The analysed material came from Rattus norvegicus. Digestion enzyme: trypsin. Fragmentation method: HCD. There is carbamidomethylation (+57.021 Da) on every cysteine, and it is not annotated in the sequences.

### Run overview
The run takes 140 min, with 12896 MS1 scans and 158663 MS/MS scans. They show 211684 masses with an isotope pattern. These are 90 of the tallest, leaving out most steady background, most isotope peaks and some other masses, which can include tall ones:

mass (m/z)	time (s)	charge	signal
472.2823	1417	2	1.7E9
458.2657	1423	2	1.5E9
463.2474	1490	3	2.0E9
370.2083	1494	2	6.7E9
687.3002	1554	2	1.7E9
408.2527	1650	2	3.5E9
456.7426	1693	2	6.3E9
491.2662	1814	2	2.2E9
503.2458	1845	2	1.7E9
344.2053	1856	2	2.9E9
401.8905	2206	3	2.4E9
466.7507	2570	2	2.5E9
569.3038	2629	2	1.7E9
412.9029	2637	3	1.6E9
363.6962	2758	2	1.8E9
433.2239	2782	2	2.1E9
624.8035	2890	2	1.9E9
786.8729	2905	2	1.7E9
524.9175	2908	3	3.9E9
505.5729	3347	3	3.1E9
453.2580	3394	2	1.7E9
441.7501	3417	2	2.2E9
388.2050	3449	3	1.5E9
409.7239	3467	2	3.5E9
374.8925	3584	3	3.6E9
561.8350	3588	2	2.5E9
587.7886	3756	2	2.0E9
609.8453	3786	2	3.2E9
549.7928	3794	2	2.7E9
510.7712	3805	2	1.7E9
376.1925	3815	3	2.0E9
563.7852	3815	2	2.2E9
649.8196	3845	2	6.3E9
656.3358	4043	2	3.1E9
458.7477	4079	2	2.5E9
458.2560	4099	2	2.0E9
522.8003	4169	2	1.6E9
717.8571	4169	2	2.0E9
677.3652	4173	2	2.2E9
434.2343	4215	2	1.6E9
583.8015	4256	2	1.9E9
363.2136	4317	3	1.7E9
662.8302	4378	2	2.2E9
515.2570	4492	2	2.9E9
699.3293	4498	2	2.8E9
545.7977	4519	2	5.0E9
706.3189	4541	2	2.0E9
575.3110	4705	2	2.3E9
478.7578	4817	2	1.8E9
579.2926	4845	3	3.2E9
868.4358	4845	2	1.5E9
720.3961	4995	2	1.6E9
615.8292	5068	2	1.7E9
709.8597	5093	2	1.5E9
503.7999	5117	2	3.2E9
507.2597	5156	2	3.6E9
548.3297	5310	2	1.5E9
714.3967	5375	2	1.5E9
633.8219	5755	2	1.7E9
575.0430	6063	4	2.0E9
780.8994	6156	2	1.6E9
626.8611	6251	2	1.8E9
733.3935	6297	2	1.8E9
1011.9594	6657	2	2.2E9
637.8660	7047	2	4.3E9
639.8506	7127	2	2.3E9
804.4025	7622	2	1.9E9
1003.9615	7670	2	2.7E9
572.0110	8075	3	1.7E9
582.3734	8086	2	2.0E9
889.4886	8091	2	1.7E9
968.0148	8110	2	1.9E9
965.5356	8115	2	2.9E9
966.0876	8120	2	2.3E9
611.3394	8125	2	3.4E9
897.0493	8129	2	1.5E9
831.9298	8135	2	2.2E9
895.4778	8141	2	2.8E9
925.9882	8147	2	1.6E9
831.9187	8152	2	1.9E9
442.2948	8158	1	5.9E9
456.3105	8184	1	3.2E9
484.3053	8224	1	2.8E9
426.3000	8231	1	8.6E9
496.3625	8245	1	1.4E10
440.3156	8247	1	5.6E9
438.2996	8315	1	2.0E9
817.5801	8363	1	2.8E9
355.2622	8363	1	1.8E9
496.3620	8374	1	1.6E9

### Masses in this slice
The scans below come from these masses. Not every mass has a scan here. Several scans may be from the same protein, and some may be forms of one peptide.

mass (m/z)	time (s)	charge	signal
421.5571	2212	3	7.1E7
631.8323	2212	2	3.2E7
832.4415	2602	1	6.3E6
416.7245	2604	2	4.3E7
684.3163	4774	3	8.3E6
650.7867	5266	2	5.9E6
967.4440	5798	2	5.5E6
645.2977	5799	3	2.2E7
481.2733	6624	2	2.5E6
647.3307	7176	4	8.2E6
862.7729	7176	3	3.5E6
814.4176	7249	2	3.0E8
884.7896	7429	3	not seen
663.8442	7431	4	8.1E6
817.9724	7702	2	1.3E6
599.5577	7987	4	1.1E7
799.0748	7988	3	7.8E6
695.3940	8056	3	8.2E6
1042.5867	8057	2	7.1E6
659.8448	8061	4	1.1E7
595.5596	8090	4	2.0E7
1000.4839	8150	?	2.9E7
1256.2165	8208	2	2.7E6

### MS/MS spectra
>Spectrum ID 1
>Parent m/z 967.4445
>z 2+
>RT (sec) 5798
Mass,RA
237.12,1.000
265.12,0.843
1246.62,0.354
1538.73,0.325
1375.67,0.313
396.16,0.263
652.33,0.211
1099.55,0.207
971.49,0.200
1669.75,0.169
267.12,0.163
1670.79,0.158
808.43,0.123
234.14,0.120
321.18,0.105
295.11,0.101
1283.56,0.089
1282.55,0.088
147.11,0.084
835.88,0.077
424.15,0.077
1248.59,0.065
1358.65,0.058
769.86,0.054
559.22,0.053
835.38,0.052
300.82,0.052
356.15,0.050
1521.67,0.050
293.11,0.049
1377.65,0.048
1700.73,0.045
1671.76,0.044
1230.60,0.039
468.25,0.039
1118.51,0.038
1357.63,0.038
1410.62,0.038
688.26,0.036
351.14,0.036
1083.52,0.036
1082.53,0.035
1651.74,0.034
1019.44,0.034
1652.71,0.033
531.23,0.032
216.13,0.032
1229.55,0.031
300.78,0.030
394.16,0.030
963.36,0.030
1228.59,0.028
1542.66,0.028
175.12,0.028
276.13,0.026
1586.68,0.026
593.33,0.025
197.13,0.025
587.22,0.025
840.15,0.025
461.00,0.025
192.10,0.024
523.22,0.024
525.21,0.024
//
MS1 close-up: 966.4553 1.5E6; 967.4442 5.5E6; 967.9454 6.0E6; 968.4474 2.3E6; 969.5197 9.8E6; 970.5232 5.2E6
Identified fragments: 147.11: y1 +K, 234.14: y2 +S, 321.18: y3 +S, 468.25: y4 +F, 652.33: y6 +PS, 808.43: y7 +R, 971.49: y8 +Y, 1099.55: y9 +Q, 1246.62: y10 +F, 1375.67: y11 +E, 1538.73: y12 +Y, 769.86: y12++, 1669.75: y13 +M, 835.38: y13++, 265.12: b2 +TY, 396.16: b3 +M, 559.22: b4 +Y, 688.26: b5 +E, 1282.55: b9, 1700.73: b13, 216.13: y2-H2O, 1082.53: y9-NH3, 1357.63: y11-H2O, 1358.65: y11-NH3, 1521.67: y12-NH3, 1651.74: y13-H2O, 1652.71: y13-NH3, 237.12: a2, 531.23: a4, 267.12: int YM-CO, 276.13: int FQ, 293.11: int YE, 295.11: int YM, 424.15: int MYE, 835.88: y13++ 13C, 1283.56: b9 13C
Putative peptide: TYMYEFQYRPSFSSK, almost certain
Protein: Carboxylesterase 1E (Ces1e, Q63108)

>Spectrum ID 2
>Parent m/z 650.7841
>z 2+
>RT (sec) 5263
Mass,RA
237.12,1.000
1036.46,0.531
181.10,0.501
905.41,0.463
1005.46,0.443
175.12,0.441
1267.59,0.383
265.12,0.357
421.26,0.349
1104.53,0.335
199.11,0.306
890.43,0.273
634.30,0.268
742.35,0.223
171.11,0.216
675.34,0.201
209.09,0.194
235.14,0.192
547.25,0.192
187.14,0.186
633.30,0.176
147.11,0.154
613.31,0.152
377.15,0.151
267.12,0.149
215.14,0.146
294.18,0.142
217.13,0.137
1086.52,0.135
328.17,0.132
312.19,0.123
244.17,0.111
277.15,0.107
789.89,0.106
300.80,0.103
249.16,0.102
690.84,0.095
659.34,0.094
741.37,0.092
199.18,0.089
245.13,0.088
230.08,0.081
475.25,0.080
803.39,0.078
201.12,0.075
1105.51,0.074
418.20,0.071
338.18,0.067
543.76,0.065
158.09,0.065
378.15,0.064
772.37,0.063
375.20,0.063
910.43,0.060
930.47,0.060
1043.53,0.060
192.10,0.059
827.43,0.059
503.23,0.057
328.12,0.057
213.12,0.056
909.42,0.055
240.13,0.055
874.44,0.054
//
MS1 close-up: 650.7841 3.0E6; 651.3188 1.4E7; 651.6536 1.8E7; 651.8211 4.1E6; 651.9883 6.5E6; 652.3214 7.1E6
Relative to scan 1, this peptide measures about 633.32 Da lighter. The peaks in common include that scan's b2. Moved by the same mass: that scan's y8 to 338.18 (y2 here), y10 to 613.31 (y4 here), y11 to 742.35 (y5 here), y12 to 905.41 (y6 here), y13 to 1036.46 (y7 here).
Identified fragments: 175.12: y1 +R, 338.18: y2 +Y, 613.31: y4 +FQ, 742.35: y5 +E, 905.41: y6 +Y, 1036.46: y7 +M, 265.12: b2 +TY, 158.09: y1-NH3, 237.12: a2
Putative peptide: TYMYEFQYR, almost certain
Protein: Carboxylesterase 1E (Ces1e, Q63108) (or a close relative)

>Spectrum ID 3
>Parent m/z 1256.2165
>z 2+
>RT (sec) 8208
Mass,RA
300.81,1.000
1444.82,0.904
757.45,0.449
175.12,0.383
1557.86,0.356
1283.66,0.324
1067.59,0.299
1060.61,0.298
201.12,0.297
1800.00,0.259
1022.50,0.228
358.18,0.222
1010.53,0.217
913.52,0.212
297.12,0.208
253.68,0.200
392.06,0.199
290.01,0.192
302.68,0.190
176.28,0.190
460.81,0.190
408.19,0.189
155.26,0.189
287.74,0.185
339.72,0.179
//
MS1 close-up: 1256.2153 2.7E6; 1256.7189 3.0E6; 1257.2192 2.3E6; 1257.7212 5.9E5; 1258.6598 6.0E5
Identified fragments: 175.12: y1 +R, 757.45: y7, 1060.61: y10 +FGV, 1444.82: y14, 1800.00: y17 +ELI, 358.18: b3 +NKD, 1067.59: b9
Putative peptide: NKDQLLELIGDVIFGVPSVIVSR, highly likely
Protein: Carboxylesterase 1E (Ces1e, Q63108)

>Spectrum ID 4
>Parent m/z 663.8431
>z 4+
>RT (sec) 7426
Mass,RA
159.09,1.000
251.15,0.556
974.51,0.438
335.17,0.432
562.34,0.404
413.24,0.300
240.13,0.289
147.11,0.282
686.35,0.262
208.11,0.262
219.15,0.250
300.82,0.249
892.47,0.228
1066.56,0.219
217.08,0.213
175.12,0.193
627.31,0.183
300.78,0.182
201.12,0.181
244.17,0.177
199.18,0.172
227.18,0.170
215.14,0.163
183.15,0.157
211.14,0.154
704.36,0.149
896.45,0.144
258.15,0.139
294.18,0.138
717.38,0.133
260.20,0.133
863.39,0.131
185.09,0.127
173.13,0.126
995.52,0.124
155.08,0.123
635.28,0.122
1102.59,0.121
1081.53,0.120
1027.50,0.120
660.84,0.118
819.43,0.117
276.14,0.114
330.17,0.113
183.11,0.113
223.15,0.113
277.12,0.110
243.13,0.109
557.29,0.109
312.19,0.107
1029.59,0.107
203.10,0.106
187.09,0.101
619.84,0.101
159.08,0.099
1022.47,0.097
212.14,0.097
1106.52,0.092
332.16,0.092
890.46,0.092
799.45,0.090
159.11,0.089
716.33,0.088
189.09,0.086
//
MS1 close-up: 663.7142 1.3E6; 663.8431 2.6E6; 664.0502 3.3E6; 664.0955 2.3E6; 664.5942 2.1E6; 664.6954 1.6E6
Identified fragments: 627.31: y6, 974.51: y9 +PLH, 1102.59: y10 +K, 660.84: y12++ +AM[+15.9949], 717.38: y13++ +L, 258.15: b2 +EK, 557.29: b5 +EVA, 704.36: b6 +F, 890.46: b7 +W, 1106.52: b9 +SE, 243.13: y2-H2O, 240.13: b2-H2O, 185.09: b3-H2O++, 686.35: b6-H2O, 159.09: imm. W
Putative peptide: EKEVAFWSELLAM[+15.9949]KPLHAGHTEL, highly likely
Protein: Carboxylesterase 1E (Ces1e, Q63108)

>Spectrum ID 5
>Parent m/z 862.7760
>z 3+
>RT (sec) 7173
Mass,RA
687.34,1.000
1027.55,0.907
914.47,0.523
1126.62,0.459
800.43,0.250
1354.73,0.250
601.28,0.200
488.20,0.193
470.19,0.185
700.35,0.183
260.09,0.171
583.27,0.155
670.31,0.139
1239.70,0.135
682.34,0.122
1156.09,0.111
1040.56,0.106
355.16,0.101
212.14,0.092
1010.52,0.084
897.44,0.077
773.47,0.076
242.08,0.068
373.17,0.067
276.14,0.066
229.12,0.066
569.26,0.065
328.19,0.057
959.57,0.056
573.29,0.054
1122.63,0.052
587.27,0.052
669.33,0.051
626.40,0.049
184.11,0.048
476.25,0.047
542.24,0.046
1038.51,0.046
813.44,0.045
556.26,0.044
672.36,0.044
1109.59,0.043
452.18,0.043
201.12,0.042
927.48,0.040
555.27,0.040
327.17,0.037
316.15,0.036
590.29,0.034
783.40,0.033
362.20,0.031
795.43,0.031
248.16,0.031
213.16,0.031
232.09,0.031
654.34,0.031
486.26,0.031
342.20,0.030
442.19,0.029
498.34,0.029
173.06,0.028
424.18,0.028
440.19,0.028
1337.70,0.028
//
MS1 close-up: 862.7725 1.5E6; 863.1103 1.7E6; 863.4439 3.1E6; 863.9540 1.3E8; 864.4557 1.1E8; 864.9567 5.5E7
Identified fragments: 498.34: y4, 626.40: y6 +GA, 773.47: y7 +F, 959.57: y9 +SV, 1122.63: y10 +Y, 914.47: y17++, 1156.09: y22++, 276.14: b2 +M[+15.9949]K, 212.14: b2-CH4SO
Putative peptide: M[+15.9949]KPSTVVGD[-18.0106]HGDEIYSVFGAPILR, less likely or M[+15.9949]KPSTVVGDHGD[-18.0106]EIYSVFGAPILR, less likely or M[+15.9949]KPSTVVGDHGDE[-18.0106]IYSVFGAPILR, less likely
Same sequence; the site is what is uncertain.
Protein: Carboxylesterase 1E (Ces1e, Q63108), if the peptide is right

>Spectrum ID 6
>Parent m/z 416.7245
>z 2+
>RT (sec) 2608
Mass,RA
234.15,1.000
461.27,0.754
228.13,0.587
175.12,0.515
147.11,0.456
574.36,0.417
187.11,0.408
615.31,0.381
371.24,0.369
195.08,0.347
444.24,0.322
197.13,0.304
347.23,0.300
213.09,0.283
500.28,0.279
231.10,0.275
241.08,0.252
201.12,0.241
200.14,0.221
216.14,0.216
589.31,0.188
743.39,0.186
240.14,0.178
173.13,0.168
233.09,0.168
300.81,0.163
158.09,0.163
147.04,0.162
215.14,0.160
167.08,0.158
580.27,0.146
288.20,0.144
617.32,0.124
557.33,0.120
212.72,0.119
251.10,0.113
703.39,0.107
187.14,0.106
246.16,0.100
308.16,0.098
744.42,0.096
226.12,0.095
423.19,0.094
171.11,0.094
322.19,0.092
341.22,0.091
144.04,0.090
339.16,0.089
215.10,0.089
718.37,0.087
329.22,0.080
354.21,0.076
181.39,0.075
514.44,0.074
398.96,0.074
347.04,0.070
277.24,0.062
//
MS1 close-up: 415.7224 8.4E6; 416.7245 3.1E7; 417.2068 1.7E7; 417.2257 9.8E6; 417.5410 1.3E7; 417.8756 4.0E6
Identified fragments: 147.11: y1 +K, 234.15: y2 +S, 347.23: y3 +L, 461.27: y4 +N, 574.36: y5 +I, 703.39: y6 +E, 216.14: y2-H2O, 329.22: y3-H2O, 444.24: y4-NH3, 557.33: y5-NH3, 241.08: b2-H2O, 231.10: a2
Putative peptide: EEINLSK, almost certain
Protein: Carboxylesterase 1E (Ces1e, Q63108)

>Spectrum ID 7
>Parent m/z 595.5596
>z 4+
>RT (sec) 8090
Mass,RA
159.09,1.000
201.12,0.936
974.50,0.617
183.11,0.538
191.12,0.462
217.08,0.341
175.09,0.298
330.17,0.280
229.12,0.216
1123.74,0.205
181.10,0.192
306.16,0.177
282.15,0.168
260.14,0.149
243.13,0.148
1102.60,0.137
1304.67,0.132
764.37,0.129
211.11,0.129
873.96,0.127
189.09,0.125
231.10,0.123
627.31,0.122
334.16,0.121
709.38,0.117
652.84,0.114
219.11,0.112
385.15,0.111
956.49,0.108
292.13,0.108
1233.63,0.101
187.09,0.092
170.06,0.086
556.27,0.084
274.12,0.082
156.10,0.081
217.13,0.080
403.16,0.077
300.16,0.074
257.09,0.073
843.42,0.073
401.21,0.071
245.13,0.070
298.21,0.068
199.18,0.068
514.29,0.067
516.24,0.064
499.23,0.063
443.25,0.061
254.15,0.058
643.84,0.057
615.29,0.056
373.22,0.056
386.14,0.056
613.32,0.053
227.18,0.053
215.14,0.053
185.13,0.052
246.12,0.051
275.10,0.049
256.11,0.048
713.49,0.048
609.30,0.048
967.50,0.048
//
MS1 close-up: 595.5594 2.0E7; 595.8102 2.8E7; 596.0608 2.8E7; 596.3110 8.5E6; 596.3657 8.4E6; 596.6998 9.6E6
Relative to scan 4, the neutral mass is about 273.13 Da lighter. The peaks in common include scan 4's y6, y9 and y10.
Identified fragments: 556.27: y5, 627.31: y6 +A, 764.37: y7 +H, 974.50: y9 +PL, 1102.60: y10 +K, 1233.63: y11 +M, 1304.67: y12 +A, 652.84: y12++, 709.38: y13++ +L, 873.96: y16++ +SEL, 229.12: b2 +EV, 300.16: b3 +A, 243.13: y2-H2O, 609.30: y6-H2O, 956.49: y9-H2O, 643.84: y12-H2O++, 211.11: b2-H2O, 282.15: b3-H2O, 615.29: b5-H2O, 201.12: a2, 185.13: int LA, 189.09: int SE-CO, 191.12: int AF-CO, 199.18: int LL-CO, 217.08: int SE, 219.11: int AF, 227.18: int LL, 231.10: int TE, 246.12: int WS-CO, 256.11: int WS-H2O, 260.14: int MK, 274.12: int WS, 298.21: int LLA, 306.16: int FW-CO, 330.17: int SEL, 334.16: int FW, 385.15: int WSE-H2O, 403.16: int WSE, 443.25: int SELL, 516.24: int WSEL, 613.32: int PLHAGH, 159.09: imm. W
Putative peptide: EVAFWSELLAMKPLHAGHTEL, almost certain
Protein: Carboxylesterase 1E (Ces1e, Q63108)

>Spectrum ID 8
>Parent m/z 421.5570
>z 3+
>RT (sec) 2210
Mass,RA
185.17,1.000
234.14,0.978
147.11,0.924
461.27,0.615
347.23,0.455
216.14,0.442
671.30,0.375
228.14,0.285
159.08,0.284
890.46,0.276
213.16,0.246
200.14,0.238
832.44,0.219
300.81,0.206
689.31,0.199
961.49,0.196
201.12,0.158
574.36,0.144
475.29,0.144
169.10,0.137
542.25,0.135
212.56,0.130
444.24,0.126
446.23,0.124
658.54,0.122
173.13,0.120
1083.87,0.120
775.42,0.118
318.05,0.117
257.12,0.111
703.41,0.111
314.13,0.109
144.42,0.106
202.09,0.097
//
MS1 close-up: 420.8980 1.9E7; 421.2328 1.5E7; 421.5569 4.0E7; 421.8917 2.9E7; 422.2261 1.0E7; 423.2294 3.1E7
Compared with scan 6, the neutral mass is about 430.21 Da heavier. Recurring here: that scan's y1, y2, y3, y4, y5 and y6.
Identified fragments: 147.11: y1 +K, 234.14: y2 +S, 347.23: y3 +L, 461.27: y4 +N, 574.36: y5 +I, 703.41: y6 +E, 832.44: y7 +E, 689.31: b7, 216.14: y2-H2O, 444.24: y4-NH3, 542.25: b6-H2O, 671.30: b7-H2O, 159.08: int GT, 173.13: int LS-CO, 200.14: int IN-CO, 201.12: int LS, 228.14: int IN
Putative peptide: GGTSKEEINLSK, almost certain
Protein: Carboxylesterase 1E (Ces1e, Q63108)

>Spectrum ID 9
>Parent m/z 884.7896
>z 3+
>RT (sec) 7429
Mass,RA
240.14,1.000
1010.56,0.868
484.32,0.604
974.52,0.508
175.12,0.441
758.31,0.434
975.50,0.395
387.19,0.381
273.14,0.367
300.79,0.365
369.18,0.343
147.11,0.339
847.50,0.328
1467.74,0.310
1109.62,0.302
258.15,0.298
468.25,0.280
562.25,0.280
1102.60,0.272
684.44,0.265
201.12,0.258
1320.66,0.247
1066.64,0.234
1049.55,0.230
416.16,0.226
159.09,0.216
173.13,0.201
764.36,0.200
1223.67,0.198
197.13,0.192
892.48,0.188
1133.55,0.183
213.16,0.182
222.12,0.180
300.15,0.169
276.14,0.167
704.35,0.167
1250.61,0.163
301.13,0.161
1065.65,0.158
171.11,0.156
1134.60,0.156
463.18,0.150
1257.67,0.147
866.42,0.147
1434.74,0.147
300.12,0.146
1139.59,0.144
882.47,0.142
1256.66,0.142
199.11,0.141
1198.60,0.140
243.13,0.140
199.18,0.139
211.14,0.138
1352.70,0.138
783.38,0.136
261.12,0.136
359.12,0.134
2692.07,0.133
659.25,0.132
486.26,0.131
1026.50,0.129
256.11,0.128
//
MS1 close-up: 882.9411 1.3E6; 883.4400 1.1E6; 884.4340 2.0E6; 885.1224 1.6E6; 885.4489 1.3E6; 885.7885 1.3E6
The same neutral mass as scan 4, in a different charge state and at about the same time. Shared peaks include that scan's b2, b6, y9 and y10.
Identified fragments: 764.36: y7, 974.52: y9 +PL, 1102.60: y10 +K, 1320.66: y12 +AM[+15.9949], 258.15: b2 +EK, 387.19: b3 +E, 486.26: b4 +V, 704.35: b6 +AF, 243.13: y2-H2O, 240.14: b2-H2O, 369.18: b3-H2O, 468.25: b4-H2O, 300.15: int EVA, 159.09: imm. W
Putative peptide: EKEVAFWSELLAM[+15.9949]KPLHAGHTEL, highly likely
Protein: Carboxylesterase 1E (Ces1e, Q63108)

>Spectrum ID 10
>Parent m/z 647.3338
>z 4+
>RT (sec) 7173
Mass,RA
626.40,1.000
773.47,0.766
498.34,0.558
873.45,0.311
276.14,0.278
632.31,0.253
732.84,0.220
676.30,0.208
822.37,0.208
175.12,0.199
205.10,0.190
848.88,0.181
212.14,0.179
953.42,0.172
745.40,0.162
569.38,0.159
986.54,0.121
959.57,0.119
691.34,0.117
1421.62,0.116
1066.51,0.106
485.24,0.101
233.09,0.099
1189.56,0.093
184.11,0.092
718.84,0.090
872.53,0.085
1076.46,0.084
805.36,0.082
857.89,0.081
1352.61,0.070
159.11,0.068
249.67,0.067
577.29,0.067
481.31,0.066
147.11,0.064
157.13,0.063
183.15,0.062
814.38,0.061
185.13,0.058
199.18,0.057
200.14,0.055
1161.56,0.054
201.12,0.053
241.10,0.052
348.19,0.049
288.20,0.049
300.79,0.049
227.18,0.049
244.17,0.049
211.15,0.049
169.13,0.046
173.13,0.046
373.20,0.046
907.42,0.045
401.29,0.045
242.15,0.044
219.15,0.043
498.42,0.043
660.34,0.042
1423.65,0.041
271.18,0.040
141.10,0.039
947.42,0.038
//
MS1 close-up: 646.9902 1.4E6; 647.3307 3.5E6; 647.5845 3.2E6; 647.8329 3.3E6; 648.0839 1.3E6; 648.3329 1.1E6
Identified fragments: 175.12: y1 +R, 288.20: y2 +L, 401.29: y3 +I, 498.34: y4 +P, 249.67: y4++, 569.38: y5 +A, 626.40: y6 +G, 773.47: y7 +F, 872.53: y8 +V, 959.57: y9 +S, 276.14: b2 +M[+15.9949]K, 660.34: b6, 676.30: b13++, 732.84: b14++ +I, 814.38: b15++ +Y, 857.89: b16++ +S, 907.42: b17++ +V, 271.18: y2-NH3, 481.31: y4-NH3, 212.14: b2-CH4SO, 848.88: b16-H2O++, 173.13: int TV-CO, 183.15: int PI-CO, 199.18: int IL-CO, 201.12: int TV, 205.10: int FG, 211.15: int PI, 227.18: int IL
Putative peptide: M[+15.9949]KPSTVVGDHGD[-18.0106]EIYSVFGAPILR, less likely or M[+15.9949]KPSTVVGD[-18.0106]HGDEIYSVFGAPILR, less likely or M[+15.9949]KPSTVVGDHGDE[-18.0106]IYSVFGAPILR, less likely
Same sequence; the site is what is uncertain.
Protein: Carboxylesterase 1E (Ces1e, Q63108)

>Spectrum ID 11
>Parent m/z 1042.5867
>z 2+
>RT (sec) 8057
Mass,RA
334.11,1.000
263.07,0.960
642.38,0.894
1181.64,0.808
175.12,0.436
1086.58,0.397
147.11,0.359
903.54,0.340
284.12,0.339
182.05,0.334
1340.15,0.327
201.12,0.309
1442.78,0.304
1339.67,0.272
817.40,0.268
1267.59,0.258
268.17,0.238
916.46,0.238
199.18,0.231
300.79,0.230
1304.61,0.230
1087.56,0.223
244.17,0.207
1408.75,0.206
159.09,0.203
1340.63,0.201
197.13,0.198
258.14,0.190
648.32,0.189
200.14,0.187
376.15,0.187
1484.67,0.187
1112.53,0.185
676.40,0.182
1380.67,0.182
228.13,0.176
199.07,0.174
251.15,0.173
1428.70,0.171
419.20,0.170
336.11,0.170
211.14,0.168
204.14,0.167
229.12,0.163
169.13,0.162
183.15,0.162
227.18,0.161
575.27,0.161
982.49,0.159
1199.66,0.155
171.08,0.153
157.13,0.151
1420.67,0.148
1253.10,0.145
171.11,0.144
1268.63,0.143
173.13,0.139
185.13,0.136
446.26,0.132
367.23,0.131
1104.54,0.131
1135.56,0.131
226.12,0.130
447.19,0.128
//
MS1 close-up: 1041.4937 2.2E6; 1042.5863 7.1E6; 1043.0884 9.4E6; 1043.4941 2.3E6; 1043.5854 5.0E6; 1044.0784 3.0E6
Identified fragments: 147.11: y1 +K, 446.26: y4 +AVE, 642.38: y6 +PV, 1181.64: y11, 1408.75: y13 +NL, 676.40: b6, 903.54: b8 +NL, 1442.78: b13, 258.14: y2-H2O, 268.17: int PVA, 367.23: int PVAV
Putative peptide: KSSFLLNLPEEAIPVAVEK, highly likely
Protein: Carboxylesterase 1E (Ces1e, Q63108)

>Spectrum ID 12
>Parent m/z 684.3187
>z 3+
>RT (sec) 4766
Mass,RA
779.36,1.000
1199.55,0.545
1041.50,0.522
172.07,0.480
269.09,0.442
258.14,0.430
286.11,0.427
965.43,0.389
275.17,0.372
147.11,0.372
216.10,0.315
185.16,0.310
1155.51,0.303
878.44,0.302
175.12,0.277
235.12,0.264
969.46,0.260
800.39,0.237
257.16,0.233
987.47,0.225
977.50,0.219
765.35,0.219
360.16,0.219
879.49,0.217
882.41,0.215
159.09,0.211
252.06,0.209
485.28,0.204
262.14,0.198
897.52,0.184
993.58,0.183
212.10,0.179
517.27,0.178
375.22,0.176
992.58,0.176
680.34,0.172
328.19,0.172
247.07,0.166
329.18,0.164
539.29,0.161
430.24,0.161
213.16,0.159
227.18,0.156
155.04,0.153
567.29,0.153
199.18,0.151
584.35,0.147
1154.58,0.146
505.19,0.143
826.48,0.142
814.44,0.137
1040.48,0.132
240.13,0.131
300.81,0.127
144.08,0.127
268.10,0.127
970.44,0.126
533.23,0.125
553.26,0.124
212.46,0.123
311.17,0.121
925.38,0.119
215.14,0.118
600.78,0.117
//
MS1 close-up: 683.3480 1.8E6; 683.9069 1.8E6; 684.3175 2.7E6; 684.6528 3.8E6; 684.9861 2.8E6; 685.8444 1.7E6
Identified fragments: 147.11: y1 +K, 275.17: y2 +Q, 553.26: y4 +YD, 779.36: y6 +PE, 965.43: y7 +W, 1199.55: y9 +PH, 172.07: b2 +NG, 286.11: b3 +N, 257.16: y2-H2O, 258.14: y2-NH3, 155.04: b2-NH3, 268.10: b3-H2O, 269.09: b3-NH3, 144.08: a2, 505.19: int PEYD, 567.29: int PNGQGL, 159.09: imm. W
Putative peptide: NGNPNGQGLPHWPEYDQK, highly likely
Protein: Carboxylesterase 1E (Ces1e, Q63108)

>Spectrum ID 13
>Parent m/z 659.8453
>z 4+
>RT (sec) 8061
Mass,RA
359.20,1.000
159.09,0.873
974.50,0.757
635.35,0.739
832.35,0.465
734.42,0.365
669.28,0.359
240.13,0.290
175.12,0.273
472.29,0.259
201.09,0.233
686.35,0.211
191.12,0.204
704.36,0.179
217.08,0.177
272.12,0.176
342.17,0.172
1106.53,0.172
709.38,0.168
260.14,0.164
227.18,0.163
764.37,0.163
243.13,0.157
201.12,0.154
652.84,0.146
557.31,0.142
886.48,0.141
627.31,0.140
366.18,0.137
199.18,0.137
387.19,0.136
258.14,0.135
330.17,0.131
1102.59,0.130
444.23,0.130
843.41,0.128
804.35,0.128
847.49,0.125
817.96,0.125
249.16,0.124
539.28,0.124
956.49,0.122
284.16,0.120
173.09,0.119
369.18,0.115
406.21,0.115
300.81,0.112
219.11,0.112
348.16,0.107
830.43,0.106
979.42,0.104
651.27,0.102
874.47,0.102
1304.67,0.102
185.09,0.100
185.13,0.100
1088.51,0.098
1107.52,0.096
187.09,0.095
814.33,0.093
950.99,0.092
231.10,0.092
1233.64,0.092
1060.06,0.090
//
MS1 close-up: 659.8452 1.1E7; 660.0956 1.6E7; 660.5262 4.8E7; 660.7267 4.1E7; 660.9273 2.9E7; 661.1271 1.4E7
Compared with scan 4, this peptide measures about 15.99 Da lighter. The peaks in common include that scan's b2, b6, y6, y9 and y10. Moved by the same mass, divided by the ion's charge: scan 4's y12++ to 652.84, y13++ to 709.38.
Identified fragments: 627.31: y6, 764.37: y7 +H, 974.50: y9 +PL, 1102.59: y10 +K, 1233.64: y11 +M, 1304.67: y12 +A, 652.84: y12++, 709.38: y13++ +L, 258.14: b2 +EK, 387.19: b3 +E, 704.36: b6 +VAF, 243.13: y2-H2O, 956.49: y9-H2O, 240.13: b2-H2O, 369.18: b3-H2O, 185.09: b3-H2O++, 539.28: b5-H2O, 686.35: b6-H2O, 1088.51: b9-H2O, 330.17: int SEL, 159.09: imm. W
Putative peptide: EKEVAFWSELLAMKPLHAGHTEL, almost certain
Protein: Carboxylesterase 1E (Ces1e, Q63108)

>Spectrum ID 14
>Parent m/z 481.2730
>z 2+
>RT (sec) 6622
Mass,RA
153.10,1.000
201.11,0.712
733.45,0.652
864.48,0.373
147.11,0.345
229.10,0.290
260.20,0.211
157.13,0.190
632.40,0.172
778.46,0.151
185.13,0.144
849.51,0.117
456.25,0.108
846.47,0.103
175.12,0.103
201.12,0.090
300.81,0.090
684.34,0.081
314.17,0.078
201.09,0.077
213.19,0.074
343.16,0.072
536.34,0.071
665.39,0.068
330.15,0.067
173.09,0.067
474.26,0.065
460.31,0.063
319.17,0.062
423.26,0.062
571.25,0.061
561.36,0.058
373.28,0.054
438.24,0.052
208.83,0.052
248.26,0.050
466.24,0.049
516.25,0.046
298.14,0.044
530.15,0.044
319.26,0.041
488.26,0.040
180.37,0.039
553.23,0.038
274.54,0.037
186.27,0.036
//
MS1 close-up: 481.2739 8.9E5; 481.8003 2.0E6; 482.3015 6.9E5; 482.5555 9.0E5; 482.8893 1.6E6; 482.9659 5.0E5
Identified fragments: 147.11: y1 +K, 260.20: y2 +L, 373.28: y3 +L, 460.31: y4 +S, 561.36: y5 +T, 632.40: y6 +A, 733.45: y7 +T, 864.48: y8 +M, 229.10: b2 +PM, 330.15: b3 +T, 846.47: y8-H2O, 571.25: b6-H2O, 684.34: b7-H2O, 201.11: a2, 173.09: int TA, 201.12: int SL
Putative peptide: PMTATSLLK, almost certain
Protein: Carboxylesterase 1E (Ces1e, Q63108)

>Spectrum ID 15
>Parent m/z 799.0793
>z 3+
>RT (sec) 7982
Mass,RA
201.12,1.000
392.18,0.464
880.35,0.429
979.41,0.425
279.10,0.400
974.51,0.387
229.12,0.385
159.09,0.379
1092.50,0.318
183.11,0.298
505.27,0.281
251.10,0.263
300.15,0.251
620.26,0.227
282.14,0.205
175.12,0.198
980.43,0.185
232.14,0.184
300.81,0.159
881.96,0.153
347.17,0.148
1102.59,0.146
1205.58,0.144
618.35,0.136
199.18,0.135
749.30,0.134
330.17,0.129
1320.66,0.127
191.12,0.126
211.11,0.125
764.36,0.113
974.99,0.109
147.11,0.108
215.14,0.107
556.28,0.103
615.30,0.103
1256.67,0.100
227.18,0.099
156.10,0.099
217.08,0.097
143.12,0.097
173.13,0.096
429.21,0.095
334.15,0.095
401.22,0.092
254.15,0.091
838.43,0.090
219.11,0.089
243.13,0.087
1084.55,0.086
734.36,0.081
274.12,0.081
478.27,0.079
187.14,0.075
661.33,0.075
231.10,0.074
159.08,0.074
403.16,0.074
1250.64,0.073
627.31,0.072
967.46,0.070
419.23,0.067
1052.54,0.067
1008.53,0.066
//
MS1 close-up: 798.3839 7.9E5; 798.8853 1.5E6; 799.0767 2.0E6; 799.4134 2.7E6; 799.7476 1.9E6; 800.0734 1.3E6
Relative to scan 7, this peptide measures about 16.01 Da heavier. Recurring here: scan 7's b2, b3, y5, y6, y7, y9 and y10. Shifted by that mass, divided by the ion's charge: scan 7's y12 to 1320.66, y16++ to 881.96.
Identified fragments: 556.28: y5, 627.31: y6 +A, 764.36: y7 +H, 974.51: y9 +PL, 1102.59: y10 +K, 1320.66: y12 +AM[+15.9949], 881.96: y16++, 974.99: y17++ +W, 229.12: b2 +EV, 300.15: b3 +A, 243.13: y2-H2O, 1256.67: y12-CH4SO, 211.11: b2-H2O, 282.14: b3-H2O, 429.21: b4-H2O, 615.30: b5-H2O, 1008.53: b18-H2O++, 201.12: a2, 330.17: int SEL, 403.16: int WSE, 159.09: imm. W
Putative peptide: EVAFWSELLAM[+15.9949]KPLHAGHTEL, almost certain
Protein: Carboxylesterase 1E (Ces1e, Q63108)
Looks chimeric with: DYLLLVMEGTDDGR/2 at m/z 798.88, with 175.12: y1, 232.14: y2, 279.10: b2, 347.17: y3, 392.18: b3, 505.27: b4, 618.35: b5, 620.26: y6, 749.30: y7, 880.35: y8, 979.41: y9, 1092.50: y10, 1205.58: y11

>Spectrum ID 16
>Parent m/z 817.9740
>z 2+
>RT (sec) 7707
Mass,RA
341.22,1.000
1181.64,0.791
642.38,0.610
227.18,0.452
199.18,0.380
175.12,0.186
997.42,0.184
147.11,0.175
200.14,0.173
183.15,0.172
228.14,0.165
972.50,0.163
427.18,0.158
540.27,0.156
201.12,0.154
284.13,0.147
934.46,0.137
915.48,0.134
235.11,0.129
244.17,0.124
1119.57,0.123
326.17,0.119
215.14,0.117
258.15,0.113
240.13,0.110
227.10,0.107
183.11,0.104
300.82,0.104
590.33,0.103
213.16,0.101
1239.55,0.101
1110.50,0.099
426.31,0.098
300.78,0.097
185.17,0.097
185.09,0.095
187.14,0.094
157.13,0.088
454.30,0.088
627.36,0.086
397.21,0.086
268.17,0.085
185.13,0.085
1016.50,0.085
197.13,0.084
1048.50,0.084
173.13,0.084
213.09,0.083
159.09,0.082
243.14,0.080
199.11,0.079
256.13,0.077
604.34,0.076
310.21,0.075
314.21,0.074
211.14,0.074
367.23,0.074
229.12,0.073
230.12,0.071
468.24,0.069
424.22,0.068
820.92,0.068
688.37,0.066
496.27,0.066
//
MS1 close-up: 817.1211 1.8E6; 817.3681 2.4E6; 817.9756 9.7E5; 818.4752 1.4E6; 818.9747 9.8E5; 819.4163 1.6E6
Compared with scan 11, the neutral mass is about 449.23 Da lighter. The peaks in common include scan 11's y1, y6 and y11. Shifted by that mass: that scan's b6 to 227.18 (b2 here).
Identified fragments: 147.11: y1 +K, 642.38: y6, 1181.64: y11, 227.18: b2 +LL, 341.22: b3 +N, 454.30: b4 +L, 258.15: y2-H2O, 199.18: a2, 426.31: a4, 268.17: int PVA, 310.21: int IPV, 367.23: int PVAV, 427.18: int PEEA, 496.27: int PVAVE, 540.27: int PEEAI
Putative peptide: LLNLPEEAIPVAVEK, more likely than not
Protein: Carboxylesterase 1E (Ces1e, Q63108), if the peptide is right

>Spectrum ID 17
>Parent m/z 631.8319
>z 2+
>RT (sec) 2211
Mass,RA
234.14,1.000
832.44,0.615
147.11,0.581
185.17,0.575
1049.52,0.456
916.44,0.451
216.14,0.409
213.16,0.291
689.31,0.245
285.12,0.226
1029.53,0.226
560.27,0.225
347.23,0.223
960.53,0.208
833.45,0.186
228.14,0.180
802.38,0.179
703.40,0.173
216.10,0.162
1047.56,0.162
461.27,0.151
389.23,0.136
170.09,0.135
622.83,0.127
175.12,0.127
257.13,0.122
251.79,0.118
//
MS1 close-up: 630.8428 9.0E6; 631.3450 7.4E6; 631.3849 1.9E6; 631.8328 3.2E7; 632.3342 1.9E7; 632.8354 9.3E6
The same neutral mass as scan 8, at another charge and at about the same time. The peaks in common include scan 8's b7, y1, y2, y3, y4, y6 and y7.
Identified fragments: 147.11: y1 +K, 234.14: y2 +S, 347.23: y3 +L, 461.27: y4 +N, 703.40: y6 +EI, 832.44: y7 +E, 960.53: y8 +K, 1047.56: y9 +S, 216.10: b3 +GGT, 560.27: b6 +SKE, 689.31: b7 +E, 802.38: b8 +I, 916.44: b9 +N, 1029.53: b10 +L, 216.14: y2-H2O, 285.12: b4-H2O, 622.83: p-H2O++, 228.14: int IN
Putative peptide: GGTSKEEINLSK, almost certain
Protein: Carboxylesterase 1E (Ces1e, Q63108)

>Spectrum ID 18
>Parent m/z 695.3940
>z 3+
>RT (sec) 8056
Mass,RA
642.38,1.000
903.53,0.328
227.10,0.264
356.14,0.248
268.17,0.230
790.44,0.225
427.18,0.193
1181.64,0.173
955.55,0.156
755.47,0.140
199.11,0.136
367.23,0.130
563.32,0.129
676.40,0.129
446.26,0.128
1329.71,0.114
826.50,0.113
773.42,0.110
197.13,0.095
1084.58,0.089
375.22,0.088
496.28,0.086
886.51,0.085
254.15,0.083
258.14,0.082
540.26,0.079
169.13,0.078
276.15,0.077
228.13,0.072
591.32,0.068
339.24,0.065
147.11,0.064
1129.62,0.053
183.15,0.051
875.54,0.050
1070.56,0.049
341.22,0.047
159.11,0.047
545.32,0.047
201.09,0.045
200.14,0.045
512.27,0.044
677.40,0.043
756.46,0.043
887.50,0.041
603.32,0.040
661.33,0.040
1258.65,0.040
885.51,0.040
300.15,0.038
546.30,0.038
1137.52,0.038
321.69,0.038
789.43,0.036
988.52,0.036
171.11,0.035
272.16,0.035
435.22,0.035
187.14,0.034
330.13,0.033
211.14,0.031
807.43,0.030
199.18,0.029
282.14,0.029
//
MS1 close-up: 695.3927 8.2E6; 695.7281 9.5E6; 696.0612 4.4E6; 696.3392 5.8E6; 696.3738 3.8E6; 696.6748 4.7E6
The same neutral mass as scan 11, at another charge and at about the same time. Recurring here: scan 11's b6, b8, y1, y4, y6 and y11.
Identified fragments: 147.11: y1 +K, 276.15: y2 +E, 375.22: y3 +V, 446.26: y4 +A, 642.38: y6 +PV, 321.69: y6++, 755.47: y7 +I, 826.50: y8 +A, 955.55: y9 +E, 1084.58: y10 +E, 1181.64: y11 +P, 591.32: y11++, 563.32: b5, 676.40: b6 +L, 790.44: b7 +N, 903.53: b8 +L, 1129.62: b10 +PE, 1329.71: b12 +EA, 258.14: y2-H2O, 199.11: b2-NH3, 773.42: b7-NH3, 885.51: b8-H2O, 886.51: b8-NH3, 875.54: a8, 169.13: int PV-CO, 171.11: int VA, 183.15: int LP-CO, 197.13: int PV, 200.14: int LN-CO, 201.09: int EA, 211.14: int LP, 227.10: int PE, 228.13: int LN, 268.17: int PVA, 282.14: int AVE-H2O, 300.15: int AVE, 330.13: int EEA, 341.22: int LLN, 356.14: int PEE, 367.23: int PVAV, 427.18: int PEEA, 435.22: int SSFL, 496.28: int PVAVE, 540.26: int PEEAI
Putative peptide: KSSFLLNLPEEAIPVAVEK, almost certain
Protein: Carboxylesterase 1E (Ces1e, Q63108)

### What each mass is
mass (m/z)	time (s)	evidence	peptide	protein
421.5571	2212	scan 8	GGTSKEEINLSK	Ces1e
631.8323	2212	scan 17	GGTSKEEINLSK	Ces1e
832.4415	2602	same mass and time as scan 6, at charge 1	EEINLSK	Ces1e
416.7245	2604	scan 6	EEINLSK	Ces1e
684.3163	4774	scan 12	NGNPNGQGLPHWPEYDQK	Ces1e
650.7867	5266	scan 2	TYMYEFQYR	Ces1e (or a close relative)
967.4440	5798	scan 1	TYMYEFQYRPSFSSK	Ces1e
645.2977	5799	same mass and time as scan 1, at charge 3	TYMYEFQYRPSFSSK	Ces1e
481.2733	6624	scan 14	PMTATSLLK	Ces1e
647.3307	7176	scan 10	M[+15.9949]KPSTVVGDHGD[-18.0106]EIYSVFGAPILR (site uncertain)	Ces1e
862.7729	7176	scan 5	M[+15.9949]KPSTVVGD[-18.0106]HGDEIYSVFGAPILR (only a guess)	Ces1e, if the peptide is right
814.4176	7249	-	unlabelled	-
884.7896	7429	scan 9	EKEVAFWSELLAM[+15.9949]KPLHAGHTEL	Ces1e
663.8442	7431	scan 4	EKEVAFWSELLAM[+15.9949]KPLHAGHTEL	Ces1e
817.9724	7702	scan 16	LLNLPEEAIPVAVEK (uncertain)	Ces1e, if the peptide is right
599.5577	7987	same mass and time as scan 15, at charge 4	EVAFWSELLAM[+15.9949]KPLHAGHTEL	Ces1e
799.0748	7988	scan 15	EVAFWSELLAM[+15.9949]KPLHAGHTEL	Ces1e
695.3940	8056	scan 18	KSSFLLNLPEEAIPVAVEK	Ces1e
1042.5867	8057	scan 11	KSSFLLNLPEEAIPVAVEK	Ces1e
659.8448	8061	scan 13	EKEVAFWSELLAMKPLHAGHTEL	Ces1e
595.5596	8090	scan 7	EVAFWSELLAMKPLHAGHTEL	Ces1e
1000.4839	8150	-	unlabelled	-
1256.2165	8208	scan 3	NKDQLLELIGDVIFGVPSVIVSR	Ces1e

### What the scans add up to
- Scans 1, 2, 3, 4, 6, 7, 8, 9, 10, 11, 12, 13, 14, 15, 17 and 18: 11 peptides of Carboxylesterase 1E (Ces1e, Q63108). These scans cover residues 373-400, 411-433, 442-492, 504-521 and 539-561 of its 561 residues. 1 of the peptides could also come from a close relative. Scans 5 and 16 may belong here too.